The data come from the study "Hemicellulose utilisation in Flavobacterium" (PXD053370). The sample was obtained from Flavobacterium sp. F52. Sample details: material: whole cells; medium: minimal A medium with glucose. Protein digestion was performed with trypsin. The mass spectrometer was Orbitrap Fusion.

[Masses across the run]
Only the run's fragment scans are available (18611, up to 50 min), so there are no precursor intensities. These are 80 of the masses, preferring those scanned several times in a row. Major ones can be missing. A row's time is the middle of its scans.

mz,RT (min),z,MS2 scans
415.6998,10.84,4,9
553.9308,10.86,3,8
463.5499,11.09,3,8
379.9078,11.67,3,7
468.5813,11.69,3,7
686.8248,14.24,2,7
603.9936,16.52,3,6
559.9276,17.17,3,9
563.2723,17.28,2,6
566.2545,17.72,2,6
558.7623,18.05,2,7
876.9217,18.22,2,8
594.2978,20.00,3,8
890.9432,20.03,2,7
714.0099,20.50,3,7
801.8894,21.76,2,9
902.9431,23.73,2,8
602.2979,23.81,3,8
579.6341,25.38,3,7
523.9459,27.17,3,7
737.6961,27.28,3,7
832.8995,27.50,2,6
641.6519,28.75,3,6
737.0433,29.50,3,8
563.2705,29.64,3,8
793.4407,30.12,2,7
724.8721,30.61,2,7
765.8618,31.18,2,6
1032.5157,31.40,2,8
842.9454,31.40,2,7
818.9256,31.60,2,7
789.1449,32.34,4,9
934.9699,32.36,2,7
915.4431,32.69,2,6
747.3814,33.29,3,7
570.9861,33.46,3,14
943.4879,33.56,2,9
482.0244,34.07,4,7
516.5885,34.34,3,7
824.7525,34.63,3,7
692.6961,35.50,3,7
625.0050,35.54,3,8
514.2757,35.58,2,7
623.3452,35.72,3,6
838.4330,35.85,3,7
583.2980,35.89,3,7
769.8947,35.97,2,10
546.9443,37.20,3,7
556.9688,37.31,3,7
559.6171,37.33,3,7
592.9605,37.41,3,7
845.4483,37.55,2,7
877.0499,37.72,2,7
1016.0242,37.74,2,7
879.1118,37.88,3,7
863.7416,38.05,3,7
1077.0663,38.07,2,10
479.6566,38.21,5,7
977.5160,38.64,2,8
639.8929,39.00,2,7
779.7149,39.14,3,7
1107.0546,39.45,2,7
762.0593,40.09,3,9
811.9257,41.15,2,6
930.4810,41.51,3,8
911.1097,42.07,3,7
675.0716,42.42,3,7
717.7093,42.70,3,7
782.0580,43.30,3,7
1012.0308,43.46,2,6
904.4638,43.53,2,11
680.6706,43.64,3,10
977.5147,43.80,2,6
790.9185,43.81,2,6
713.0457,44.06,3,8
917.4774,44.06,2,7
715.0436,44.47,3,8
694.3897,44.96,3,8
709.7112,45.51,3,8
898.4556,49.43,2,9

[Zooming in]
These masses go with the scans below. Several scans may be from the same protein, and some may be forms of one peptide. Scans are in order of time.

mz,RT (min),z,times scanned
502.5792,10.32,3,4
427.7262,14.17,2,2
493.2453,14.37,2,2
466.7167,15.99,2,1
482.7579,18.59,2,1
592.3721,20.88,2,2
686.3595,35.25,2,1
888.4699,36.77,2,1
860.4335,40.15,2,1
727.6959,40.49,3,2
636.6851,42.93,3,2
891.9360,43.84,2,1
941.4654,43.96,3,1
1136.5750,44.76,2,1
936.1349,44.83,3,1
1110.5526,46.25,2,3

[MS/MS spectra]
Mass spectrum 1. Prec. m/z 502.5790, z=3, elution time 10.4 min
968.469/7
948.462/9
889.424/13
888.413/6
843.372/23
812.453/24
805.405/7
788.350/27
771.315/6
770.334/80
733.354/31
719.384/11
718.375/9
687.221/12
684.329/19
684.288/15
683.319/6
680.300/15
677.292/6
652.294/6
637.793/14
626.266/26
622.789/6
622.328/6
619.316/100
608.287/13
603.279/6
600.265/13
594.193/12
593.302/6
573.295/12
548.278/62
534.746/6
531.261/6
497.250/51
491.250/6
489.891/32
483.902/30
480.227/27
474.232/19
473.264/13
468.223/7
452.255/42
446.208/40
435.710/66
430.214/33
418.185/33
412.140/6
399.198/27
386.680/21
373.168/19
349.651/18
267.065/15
Proposed peptide: RAEENTSVAGQTSR
ID confidence: secure, 99%
Fragment assignments: b_7-18 (770.334), y_5 (548.278), b_7 (788.350), b_6-17 (684.288), b_5 (600.265), y_9-17 (889.424), y_7 (718.375), y_8 (805.405), y_4 (491.250), b_12^2 (622.789), b_7-17 (771.315)

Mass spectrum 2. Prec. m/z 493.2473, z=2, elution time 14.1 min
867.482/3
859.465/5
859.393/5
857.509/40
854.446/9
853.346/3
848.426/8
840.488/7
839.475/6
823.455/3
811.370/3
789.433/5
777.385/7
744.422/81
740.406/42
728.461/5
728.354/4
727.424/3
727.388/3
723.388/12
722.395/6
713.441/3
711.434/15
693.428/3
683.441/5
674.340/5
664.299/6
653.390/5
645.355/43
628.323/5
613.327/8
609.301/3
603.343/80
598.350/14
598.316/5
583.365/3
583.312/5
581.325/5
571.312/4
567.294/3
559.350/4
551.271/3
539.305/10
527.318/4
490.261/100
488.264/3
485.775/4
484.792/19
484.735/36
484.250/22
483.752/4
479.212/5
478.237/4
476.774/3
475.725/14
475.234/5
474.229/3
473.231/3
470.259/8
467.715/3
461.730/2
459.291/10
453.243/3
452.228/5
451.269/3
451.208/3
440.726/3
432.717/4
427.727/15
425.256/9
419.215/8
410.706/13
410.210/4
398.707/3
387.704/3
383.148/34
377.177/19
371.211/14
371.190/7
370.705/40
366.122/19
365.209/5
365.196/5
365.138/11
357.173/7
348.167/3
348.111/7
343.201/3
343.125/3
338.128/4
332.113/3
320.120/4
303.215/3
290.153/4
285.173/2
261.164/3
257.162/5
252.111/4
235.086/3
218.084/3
Proposed peptide: MNHILSDR
ID confidence: secure, 99%
Fragment assignments: y_4 (490.261), y_5 (603.343), y_6 (740.406), y_6^2 (370.705), prec-17^2 (484.735), b_3 (383.148), b_3-17 (366.122), y_3 (377.177), y_7^2 (427.727), b_3-18 (365.138), y_7 (854.446), y_7-17^2 (419.215), y_6-18 (722.395), int(NH) (252.111), int(HILS) (451.269), b_7 (811.370), y_4-17 (473.231)

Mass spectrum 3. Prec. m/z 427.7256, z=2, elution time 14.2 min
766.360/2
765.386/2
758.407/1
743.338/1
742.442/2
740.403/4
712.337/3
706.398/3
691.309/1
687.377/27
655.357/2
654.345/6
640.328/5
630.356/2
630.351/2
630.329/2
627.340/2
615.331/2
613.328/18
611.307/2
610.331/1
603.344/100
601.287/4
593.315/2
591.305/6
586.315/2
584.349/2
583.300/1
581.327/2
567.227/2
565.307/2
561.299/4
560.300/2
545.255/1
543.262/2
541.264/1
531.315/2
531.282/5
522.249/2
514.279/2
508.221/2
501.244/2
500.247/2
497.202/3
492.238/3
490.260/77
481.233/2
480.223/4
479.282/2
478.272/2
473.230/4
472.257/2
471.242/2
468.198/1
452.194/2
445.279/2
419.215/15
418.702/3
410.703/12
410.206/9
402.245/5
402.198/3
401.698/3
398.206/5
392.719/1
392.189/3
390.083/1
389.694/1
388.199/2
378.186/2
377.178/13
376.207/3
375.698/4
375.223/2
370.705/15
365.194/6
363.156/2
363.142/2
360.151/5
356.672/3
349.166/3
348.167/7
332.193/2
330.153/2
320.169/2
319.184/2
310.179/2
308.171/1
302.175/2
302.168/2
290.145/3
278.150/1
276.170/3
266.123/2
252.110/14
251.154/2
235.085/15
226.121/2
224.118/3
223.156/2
Relative to scan 2, the neutral mass is about 131.04 Da lighter. Recurring here: scan 2's y_3, y_4, y_5, y_6 and y_6^2. Shifted by that mass: scan 2's b_3 to 252.110 (b_2 here).
Proposed peptide: NHILSDR
ID confidence: secure, 98%
Fragment assignments: y_5 (603.344), y_4 (490.260), b_2-17 (235.085), y_6^2 (370.705), prec-17^2 (419.215), b_2 (252.110), y_3 (377.178), b_3-17 (348.167), b_3 (365.194), y_3-17 (360.151), y_4-17 (473.230), y_6 (740.403), y_2 (290.145), b_4 (478.272), y_5^2 (302.175), b_5 (565.307), y_5-17 (586.315)

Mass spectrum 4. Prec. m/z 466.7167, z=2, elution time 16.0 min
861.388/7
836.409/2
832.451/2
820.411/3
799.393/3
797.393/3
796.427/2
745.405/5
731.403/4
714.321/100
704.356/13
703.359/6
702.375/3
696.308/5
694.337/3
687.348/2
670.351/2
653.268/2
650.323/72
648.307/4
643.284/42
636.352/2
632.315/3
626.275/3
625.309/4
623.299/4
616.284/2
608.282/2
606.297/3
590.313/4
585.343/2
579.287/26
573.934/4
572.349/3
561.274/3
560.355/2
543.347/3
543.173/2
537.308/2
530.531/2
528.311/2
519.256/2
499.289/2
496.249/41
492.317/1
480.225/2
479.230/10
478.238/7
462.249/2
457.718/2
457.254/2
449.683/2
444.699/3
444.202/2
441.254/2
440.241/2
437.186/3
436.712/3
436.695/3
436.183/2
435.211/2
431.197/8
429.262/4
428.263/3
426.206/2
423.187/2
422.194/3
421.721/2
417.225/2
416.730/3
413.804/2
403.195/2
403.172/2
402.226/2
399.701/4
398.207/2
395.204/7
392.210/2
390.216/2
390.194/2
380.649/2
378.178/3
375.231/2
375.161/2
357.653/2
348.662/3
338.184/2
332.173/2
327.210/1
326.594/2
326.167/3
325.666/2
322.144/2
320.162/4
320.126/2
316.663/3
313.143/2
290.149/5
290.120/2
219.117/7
Proposed peptide: AFAM(ox)TGYR
ID confidence: secure, 99%
Fragment assignments: y_6 (714.321), y_6-64 (650.323), y_5 (643.284), y_4 (496.249), y_5-64 (579.287), y_4-17 (479.230), y_7^2 (431.197), y_3 (395.204), y_4-18 (478.238), y_7 (861.388), y_6-18 (696.308), b_3 (290.149), y_7-18^2 (422.194), y_3-17 (378.178), y_7-64 (797.393), b_4 (437.186), y_6-18^2 (348.662), y_5-18^2 (313.143), int(AM(ox)T) (320.126), y_5^2 (322.144), y_2 (338.184)

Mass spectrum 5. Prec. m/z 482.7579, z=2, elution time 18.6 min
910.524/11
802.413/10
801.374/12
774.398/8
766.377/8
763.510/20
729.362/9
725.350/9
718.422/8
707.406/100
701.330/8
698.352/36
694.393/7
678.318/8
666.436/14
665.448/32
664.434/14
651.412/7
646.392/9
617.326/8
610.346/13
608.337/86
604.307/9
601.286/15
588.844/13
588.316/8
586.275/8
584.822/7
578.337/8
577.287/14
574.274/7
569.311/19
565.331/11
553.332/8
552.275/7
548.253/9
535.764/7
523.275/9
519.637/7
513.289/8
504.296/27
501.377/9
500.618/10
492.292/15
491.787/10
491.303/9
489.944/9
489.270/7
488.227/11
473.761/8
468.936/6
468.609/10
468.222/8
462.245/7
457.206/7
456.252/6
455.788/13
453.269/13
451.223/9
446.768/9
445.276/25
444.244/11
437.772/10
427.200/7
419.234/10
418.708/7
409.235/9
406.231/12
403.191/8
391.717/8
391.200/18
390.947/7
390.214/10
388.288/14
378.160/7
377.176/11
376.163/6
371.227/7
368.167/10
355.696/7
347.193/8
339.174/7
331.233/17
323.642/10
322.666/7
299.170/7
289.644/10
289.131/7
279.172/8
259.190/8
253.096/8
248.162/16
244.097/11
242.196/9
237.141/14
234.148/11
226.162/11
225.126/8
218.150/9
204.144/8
Proposed peptide: EQVYNLAK
ID confidence: secure, 98%
Fragment assignments: y_6 (707.406), y_5 (608.337), y_4 (445.276), y_3 (331.233), b_7-17 (801.374), y_2 (218.150), int(NLA) (299.170)
Another precursor seems to contribute: AEVYILKK (2+), giving y_3 (388.288), y_4 (501.377), y_5 (664.434), y_6 (763.510)

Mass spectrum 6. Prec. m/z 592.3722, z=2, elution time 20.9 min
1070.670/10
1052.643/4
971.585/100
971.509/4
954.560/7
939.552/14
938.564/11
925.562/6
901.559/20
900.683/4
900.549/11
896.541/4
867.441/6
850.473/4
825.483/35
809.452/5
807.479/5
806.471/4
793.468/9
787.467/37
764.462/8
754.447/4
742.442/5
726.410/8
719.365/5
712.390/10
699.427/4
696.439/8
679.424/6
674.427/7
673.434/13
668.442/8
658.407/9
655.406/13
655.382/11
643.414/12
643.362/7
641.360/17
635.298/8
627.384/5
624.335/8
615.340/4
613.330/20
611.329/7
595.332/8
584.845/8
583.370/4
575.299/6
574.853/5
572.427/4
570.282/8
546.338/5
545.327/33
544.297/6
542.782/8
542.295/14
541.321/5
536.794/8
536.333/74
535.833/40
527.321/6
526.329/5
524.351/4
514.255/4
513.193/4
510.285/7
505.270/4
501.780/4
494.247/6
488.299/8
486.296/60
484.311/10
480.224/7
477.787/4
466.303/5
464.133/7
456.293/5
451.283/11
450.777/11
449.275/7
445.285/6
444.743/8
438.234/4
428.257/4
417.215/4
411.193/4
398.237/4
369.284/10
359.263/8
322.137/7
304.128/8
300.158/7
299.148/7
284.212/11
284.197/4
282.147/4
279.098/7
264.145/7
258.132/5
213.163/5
Proposed peptide: IVALNKGEIVK
ID confidence: secure, 99%
Fragment assignments: y_9 (971.585), y_9^2 (486.296), y_10^2 (535.833), y_7 (787.467), b_8 (825.483), y_5 (545.327), y_6-18 (655.406), y_6 (673.434), b_9 (938.564), y_8^2 isotope (451.283), y_8 (900.549), y_8^2 (450.777), y_10 (1070.670), y_3 (359.263), y_4 (488.299), a_7 (668.442), b_7 (696.439), y_9-17 (954.560), y_5-18 (527.321), b_2 (213.163), b_8-18 (807.479), int(VALN) (398.237), y_9-17^2 (477.787), prec-18^2 (583.370), y_10-18 (1052.643), b_3 (284.197)

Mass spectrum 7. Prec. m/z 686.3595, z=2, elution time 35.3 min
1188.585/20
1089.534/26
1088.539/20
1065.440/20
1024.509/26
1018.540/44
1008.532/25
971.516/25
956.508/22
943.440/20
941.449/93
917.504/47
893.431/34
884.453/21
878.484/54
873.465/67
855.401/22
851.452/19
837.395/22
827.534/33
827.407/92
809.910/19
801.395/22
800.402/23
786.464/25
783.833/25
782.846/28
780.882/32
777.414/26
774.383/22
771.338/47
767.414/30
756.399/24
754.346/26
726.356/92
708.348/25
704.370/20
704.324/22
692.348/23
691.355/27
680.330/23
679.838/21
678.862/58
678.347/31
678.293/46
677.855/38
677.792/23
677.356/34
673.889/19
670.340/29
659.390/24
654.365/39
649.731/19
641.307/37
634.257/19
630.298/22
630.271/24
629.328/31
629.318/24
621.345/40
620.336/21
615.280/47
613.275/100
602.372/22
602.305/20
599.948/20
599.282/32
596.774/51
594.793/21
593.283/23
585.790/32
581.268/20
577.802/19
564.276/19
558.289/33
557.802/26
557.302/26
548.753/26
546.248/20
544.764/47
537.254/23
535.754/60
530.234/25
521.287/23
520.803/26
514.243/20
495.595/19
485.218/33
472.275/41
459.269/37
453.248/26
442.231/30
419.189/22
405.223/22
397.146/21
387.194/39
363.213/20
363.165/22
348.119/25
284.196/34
Proposed peptide: AIVFNTLQM(ox)YR
ID confidence: secure, 99%
Fragment assignments: y_4 (613.275), y_7 (941.449), y_5 (726.356), y_6 (827.407), y_8-18^2 (535.754), y_8^2 (544.764), prec-18^2 isotope (677.855), b_3 (284.196), prec-18^2 (677.356), y_3 (485.218), b_6-17 (629.328), int(FNT) (363.165)

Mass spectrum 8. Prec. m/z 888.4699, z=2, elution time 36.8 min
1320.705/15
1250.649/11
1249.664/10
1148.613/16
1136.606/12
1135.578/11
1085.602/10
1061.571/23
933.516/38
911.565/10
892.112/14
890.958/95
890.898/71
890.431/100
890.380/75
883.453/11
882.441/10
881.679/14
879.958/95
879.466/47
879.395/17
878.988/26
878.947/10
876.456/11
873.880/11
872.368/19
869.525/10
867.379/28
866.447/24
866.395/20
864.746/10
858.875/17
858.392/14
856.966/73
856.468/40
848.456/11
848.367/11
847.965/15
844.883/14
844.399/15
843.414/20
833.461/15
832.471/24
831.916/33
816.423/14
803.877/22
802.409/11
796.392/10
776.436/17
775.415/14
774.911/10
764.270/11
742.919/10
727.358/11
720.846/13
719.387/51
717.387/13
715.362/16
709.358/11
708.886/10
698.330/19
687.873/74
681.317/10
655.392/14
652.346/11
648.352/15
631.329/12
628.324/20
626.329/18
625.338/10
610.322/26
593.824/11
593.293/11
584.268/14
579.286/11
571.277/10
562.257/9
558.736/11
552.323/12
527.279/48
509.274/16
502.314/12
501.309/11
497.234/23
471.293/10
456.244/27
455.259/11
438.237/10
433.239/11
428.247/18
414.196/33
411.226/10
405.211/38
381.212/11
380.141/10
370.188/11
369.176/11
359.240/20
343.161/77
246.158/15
Proposed peptide: INN(deam)LATSQTLAM(ox)AALAR
ID confidence: favoured, 75%
Competing matches: IN(deam)NLATSQTLAM(ox)AALAR [outside chance, 25%]
The fragments leave the site open.
Fragment assignments (top candidate): prec-17^2 (879.958), b_3 (343.161), prec-64^2 isotope (856.966), y_7 (719.387), b_5 (527.279), prec-18^2 (879.466), prec-64^2 (856.468), y_9 (933.516), int(NN(deam)LA) (414.196), y_16^2 (831.916), b_4 (456.244), b_6-18 (610.322), y_8 (832.471), y_10 (1061.571), b_6 (628.324), b_8 (843.414), y_3 (359.240), b_7-17 (698.330), a_4 (428.247), b_5-18 (509.274), y_11 (1148.613), b_7 (715.362), y_2 (246.158), y_6 (648.352), y_13 (1320.705), y_7-64 (655.392), y_15^2 isotope (775.415), y_14^2 (717.387), y_6-17 (631.329), y_13-17^2 (652.346), y_5 (501.309), y_15^2 (774.911), y_12^2 (625.338), y_12 (1249.664), b_4-18 (438.237), y_14-17^2 (708.886), y_9-64 (869.525)

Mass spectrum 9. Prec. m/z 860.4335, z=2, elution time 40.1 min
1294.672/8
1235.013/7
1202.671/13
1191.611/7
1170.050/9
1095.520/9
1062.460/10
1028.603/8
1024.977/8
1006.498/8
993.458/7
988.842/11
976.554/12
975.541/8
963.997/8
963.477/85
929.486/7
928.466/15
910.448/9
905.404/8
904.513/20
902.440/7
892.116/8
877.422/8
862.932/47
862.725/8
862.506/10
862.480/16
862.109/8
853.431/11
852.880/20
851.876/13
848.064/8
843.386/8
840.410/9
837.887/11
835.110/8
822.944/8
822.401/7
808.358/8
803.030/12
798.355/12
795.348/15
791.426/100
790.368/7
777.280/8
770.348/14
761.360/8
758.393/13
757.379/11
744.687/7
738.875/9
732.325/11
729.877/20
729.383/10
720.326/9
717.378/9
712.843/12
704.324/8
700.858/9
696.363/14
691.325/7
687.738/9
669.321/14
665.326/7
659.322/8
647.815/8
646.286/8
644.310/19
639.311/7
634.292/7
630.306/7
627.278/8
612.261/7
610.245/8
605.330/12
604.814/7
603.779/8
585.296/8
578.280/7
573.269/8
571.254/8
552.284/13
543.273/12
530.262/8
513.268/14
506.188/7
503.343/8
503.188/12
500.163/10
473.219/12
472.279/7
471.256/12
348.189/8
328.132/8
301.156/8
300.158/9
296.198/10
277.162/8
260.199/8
Proposed peptide: LVADNMIPFEEINSK
ID confidence: probable, 90%
Fragment assignments: y_8 (963.477), b_6 (644.310), b_5 (513.268), y_3 (348.189), b_6-17 (627.278)

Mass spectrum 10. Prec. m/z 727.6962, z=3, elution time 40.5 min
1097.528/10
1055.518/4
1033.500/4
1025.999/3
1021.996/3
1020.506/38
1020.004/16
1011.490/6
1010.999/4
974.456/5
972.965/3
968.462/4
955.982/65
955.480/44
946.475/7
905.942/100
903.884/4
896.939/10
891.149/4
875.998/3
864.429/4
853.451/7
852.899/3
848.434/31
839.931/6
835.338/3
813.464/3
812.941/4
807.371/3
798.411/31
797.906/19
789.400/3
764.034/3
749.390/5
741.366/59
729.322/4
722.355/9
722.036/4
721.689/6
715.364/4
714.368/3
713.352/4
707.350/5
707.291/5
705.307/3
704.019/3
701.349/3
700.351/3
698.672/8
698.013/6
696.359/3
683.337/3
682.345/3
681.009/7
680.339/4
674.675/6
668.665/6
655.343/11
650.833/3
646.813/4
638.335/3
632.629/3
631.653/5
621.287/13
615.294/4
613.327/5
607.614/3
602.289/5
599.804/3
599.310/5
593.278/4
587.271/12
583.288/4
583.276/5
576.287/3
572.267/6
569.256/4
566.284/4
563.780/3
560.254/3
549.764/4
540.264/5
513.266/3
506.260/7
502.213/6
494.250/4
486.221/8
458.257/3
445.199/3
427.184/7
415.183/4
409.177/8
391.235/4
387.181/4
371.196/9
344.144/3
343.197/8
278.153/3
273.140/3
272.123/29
Proposed peptide: not identified
Several fragments fit a peptide of similar m/z: AAEVDTLGDLVSFNKNDLMK (3+), giving b_3 (272.123), y_2 (278.153), y_3 (391.235), b_5 (486.221), y_4 (506.260), b_6 (587.271), b_7 (700.351)

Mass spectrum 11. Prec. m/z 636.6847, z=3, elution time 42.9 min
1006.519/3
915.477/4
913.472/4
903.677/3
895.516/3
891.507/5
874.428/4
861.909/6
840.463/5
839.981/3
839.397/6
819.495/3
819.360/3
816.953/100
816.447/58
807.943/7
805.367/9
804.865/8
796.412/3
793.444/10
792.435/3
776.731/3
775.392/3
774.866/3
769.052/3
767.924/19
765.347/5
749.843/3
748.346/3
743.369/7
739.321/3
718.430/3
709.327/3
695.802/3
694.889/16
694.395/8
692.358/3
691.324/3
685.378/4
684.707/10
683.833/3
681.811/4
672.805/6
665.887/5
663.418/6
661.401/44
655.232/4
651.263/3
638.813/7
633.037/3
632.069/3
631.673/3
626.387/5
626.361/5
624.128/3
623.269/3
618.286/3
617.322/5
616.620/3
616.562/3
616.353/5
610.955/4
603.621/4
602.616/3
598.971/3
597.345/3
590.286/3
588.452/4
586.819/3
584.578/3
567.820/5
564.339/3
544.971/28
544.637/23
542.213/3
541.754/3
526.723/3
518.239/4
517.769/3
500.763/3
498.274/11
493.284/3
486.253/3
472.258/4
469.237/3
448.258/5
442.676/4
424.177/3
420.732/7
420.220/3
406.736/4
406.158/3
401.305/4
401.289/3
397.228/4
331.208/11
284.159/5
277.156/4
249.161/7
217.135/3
Proposed peptide: YLPFGPVKDVMPYLIR
ID confidence: secure, 99%
Fragment assignments: y_14^2 isotope (816.953), y_14^2 (816.447), y_5 (661.401), y_14^3 isotope (544.971), y_14^3 (544.637), y_13^2 (767.924), y_5^2 (331.208), y_12^2 (694.395), y_14-17^2 (807.943), a_2 (249.161), int(PFGPVK) (626.361), y_7 (891.507), y_9^2 (567.820), y_11^2 (665.887), b_2 (277.156), y_12-18^2 (685.378), y_8 (1006.519), y_6 (792.435), y_3 (401.289), b_9-17^2 (500.763)

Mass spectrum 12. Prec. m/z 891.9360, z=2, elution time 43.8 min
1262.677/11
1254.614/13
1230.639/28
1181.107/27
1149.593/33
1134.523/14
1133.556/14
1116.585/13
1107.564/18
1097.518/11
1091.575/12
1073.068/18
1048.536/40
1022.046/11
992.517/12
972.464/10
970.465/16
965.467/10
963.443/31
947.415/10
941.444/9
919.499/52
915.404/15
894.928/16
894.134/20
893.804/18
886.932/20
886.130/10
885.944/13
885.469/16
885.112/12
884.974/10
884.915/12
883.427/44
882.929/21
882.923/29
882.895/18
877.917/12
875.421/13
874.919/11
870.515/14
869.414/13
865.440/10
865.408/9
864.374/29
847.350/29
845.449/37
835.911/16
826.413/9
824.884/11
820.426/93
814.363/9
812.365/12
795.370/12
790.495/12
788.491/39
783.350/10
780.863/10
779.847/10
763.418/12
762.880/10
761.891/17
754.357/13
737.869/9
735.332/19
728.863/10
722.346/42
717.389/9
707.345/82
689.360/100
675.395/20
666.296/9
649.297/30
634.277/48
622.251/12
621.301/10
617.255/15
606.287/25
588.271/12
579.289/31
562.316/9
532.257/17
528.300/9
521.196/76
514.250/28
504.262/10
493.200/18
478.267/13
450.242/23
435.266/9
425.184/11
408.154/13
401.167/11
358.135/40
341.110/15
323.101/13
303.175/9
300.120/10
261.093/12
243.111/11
Proposed peptide: NQDYLTEVIQEFQR
ID confidence: secure, 99%
Fragment assignments: y_6 (820.426), y_5 (707.345), b_4 (521.196), y_7 (919.499), b_5 (634.277), prec-17^2 (883.427), b_3 (358.135), y_8 (1048.536), y_9 (1149.593), y_4 (579.289), b_8 (963.443), b_7 (864.374), b_7-17 (847.350), a_5 (606.287), y_3 (450.242), prec-18^2 (882.929), b_6 (735.332), a_4 (493.200), y_12-18^2 (761.891), b_5-17 (617.255), b_3-17 (341.110), y_10 (1262.677), b_2 (243.111), y_2 (303.175), y_13-17^2 (826.413)

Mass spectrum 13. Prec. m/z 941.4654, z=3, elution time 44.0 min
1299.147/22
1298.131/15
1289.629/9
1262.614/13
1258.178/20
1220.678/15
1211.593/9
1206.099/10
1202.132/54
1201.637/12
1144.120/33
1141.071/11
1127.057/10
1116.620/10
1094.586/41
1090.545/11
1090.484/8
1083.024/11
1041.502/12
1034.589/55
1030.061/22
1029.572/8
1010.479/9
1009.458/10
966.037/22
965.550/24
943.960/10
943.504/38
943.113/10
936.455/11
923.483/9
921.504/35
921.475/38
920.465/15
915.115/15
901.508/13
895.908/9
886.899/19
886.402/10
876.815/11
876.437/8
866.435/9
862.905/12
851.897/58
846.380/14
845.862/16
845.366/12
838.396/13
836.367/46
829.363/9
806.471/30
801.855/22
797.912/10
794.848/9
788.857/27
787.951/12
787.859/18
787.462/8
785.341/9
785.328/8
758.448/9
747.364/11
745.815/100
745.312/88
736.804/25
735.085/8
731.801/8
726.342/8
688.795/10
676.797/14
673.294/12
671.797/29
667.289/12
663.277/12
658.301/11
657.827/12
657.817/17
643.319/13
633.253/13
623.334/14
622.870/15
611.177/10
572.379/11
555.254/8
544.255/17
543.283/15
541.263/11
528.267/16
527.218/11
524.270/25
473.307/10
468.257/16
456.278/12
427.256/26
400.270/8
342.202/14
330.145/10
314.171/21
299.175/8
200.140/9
Proposed peptide: NIANMVVHSDM(ox)NM(ox)LSVLDYAVNVLK
ID confidence: secure, 99%
Fragment assignments: b_13^2 isotope (745.815), b_13^2 (745.312), y_9 (1034.589), b_15-18^2 (836.367), y_8 (921.504), y_7 (806.471), b_12^2 (671.797), b_13-17^2 (736.804), b_14^2 (801.855), b_16-17^2 isotope (886.899), b_5 (544.255), b_15^2 isotope (845.862), y_11 (1220.678), y_16-17^2 (920.465), y_23^2 (1298.131), b_6 (643.319), y_22^2 (1262.614), y_4-17 (456.278), b_15^2 (845.366), b_12-17^2 (663.277), b_10^2 (541.263), y_5 (572.379), y_19^2 (1090.545), y_4 (473.307), b_16-17^2 (886.402), y_10-17 (1116.620), y_23-17^2 (1289.629), a_2 (200.140), b_3 (299.175), b_19^2 (1090.484)

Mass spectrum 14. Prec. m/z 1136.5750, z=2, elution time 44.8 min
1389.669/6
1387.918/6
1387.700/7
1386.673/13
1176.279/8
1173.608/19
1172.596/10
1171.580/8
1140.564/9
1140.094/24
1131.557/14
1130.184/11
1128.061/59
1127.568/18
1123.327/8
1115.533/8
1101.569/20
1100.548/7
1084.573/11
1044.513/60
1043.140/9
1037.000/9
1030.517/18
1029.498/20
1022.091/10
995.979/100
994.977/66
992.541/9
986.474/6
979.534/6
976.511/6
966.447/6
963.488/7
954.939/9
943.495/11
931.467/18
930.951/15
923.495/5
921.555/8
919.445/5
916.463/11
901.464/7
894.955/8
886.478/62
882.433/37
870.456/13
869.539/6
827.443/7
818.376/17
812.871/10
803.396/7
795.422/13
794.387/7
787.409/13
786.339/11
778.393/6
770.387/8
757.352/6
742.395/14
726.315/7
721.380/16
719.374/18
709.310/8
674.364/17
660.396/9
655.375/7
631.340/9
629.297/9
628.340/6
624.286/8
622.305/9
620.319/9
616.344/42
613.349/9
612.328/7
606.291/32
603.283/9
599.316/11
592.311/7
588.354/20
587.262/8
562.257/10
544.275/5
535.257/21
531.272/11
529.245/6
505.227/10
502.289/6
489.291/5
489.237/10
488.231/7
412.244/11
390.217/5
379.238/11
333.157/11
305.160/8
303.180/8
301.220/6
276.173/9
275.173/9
Proposed peptide: AIVQGFGNVGSAAAFYLAEMGAK
ID confidence: secure, 99%
Fragment assignments: y_20^2 (994.977), b_9 (886.478), y_21^2 (1044.513), prec-17^2 (1128.061), b_6 (616.344), y_8 (882.433), y_6 (606.291), y_5 (535.257), y_9 (1029.498), b_12 (1101.569), y_7 (719.374), prec-18^2 (1127.568), y_19^2 (930.951), b_8 (787.409), y_14 (1386.673), b_10 (943.495), int(QGF) (333.157), b_6-17 (599.316), b_13 (1172.596), y_3 (275.173), b_8-17 (770.387), y_11 (1171.580), y_10 (1100.548), y_20-17^2 (986.474)

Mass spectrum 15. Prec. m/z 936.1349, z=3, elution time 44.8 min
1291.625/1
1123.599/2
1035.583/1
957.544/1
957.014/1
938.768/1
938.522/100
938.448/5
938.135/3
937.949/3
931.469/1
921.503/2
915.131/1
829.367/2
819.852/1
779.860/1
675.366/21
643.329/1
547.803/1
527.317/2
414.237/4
Proposed peptide: NIANMVVHSDMNM(ox)LSVLDYAVNVLK
ID confidence: outside chance, 30%
Competing matches: NIANMVVHSDM(ox)NMLSVLDYAVNVLK [outside chance, 25%]; NIANM(ox)VVHSDMNMLSVLDYAVNVLK [outside chance, 5%]
The fragments leave the site open.
Fragment assignments (top candidate): y_8 (921.503), b_6 (643.329)

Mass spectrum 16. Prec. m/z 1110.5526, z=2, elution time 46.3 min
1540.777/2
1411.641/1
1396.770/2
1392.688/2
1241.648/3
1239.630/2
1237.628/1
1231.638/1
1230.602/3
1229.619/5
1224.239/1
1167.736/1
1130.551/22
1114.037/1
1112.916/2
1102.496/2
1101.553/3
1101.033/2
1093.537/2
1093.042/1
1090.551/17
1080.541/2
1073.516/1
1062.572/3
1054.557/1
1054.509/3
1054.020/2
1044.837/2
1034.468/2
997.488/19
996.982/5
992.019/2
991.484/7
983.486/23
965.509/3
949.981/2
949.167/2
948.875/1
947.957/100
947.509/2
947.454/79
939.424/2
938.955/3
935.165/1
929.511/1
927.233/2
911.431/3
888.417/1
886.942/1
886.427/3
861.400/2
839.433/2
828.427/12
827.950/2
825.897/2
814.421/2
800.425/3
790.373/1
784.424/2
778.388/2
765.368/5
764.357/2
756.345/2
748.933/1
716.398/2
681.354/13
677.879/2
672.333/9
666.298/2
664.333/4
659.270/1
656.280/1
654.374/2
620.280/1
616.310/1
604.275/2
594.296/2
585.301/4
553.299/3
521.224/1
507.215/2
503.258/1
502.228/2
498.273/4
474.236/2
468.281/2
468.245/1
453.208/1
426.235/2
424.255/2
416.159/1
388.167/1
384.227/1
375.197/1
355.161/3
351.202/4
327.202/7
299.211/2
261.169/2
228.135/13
Proposed peptide: INVPEGAFYVFPDVSSFFGK
ID confidence: secure, 99%
Fragment assignments: y_17^2 isotope (947.957), y_17^2 (947.454), y_9 (983.486), y_10 (1130.551), b_10 (1090.551), b_2 (228.135), b_7 (681.354), b_8 (828.427), y_6 (672.333), b_3 (327.202), b_9 (991.484), y_18^2 (996.982), y_11 (1229.619), y_5 (585.301), b_7-17 (664.333), y_3 (351.202), y_4 (498.273), prec-18^2 (1101.553), a_8 (800.425), y_8 (886.427), int(PEGA) (355.161), y_17-17^2 (938.955), b_5 (553.299), y_19^2 (1054.020), y_12 (1392.688), b_4 (424.255), int(PEGAF) (502.228), a_3 (299.211), y_15-17^2 (825.897), b_11 (1237.628), b_10-17 (1073.516)

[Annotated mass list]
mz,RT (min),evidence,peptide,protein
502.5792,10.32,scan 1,RAEENTSVAGQTSR,Proline dehydrogenase (A0A444VYX1)
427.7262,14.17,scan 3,NHILSDR,Aminotransferase (A0ABY0M3W9)
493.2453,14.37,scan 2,MNHILSDR,Aminotransferase (A0ABY0M3W9)
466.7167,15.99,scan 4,AFAM(ox)TGYR,Aminotransferase (A0ABY0M3W9)
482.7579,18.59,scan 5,EQVYNLAK,Carbonic anhydrase 2 (A0A444W505)
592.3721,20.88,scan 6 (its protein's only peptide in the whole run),IVALNKGEIVK,opuCA (rests on one peptide)
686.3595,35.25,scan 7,AIVFNTLQM(ox)YR,Proline dehydrogenase (A0A444VYX1)
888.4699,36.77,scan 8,INN(deam)LATSQTLAM(ox)AALAR (site uncertain),Aminotransferase (A0ABY0M3W9)
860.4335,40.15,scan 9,LVADNMIPFEEINSK,Glutamate dehydrogenase/leucine dehydrogenase (A0ABY0LZF2)
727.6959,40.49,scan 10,unknown,-
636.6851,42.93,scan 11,YLPFGPVKDVMPYLIR,Proline dehydrogenase (A0A444VYX1)
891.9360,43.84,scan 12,NQDYLTEVIQEFQR,pdxJ
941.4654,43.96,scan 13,NIANMVVHSDM(ox)NM(ox)LSVLDYAVNVLK,Carbonic anhydrase 2 (A0A444W505)
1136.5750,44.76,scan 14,AIVQGFGNVGSAAAFYLAEMGAK,Glutamate dehydrogenase/leucine dehydrogenase (A0ABY0LZF2)
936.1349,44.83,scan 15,NIANMVVHSDMNM(ox)LSVLDYAVNVLK (only a guess),"Carbonic anhydrase 2 (A0A444W505), if the peptide is right"
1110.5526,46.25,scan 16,INVPEGAFYVFPDVSSFFGK,Aminotransferase (A0ABY0M3W9)

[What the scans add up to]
- Scans 1, 7 and 11: 3 peptides of Proline dehydrogenase (NU08_2282, A0A444VYX1, Flavobacterium anhuiense). These scans cover residues 206-216 and 345-374 of its 389 residues.
- Scans 2, 3, 4, 8 and 16: 5 peptides of Aminotransferase (SAMN02927916_4444, A0ABY0M3W9, Flavobacterium anhuiense). These scans cover residues 1-25, 239-246 and 316-335 of its 396 residues.
- Scans 5 and 13: 2 peptides of Carbonic anhydrase 2 (NU08_0361, A0A444W505, Flavobacterium anhuiense). These scans cover residues 66-90 and 155-162 of its 211 residues. Scan 15 may belong here too.
- Scans 9 and 14: 2 peptides of Glutamate dehydrogenase/leucine dehydrogenase (SAMN02927916_3520, A0ABY0LZF2, Flavobacterium anhuiense). These scans cover residues 209-231 and 265-279 of its 408 residues.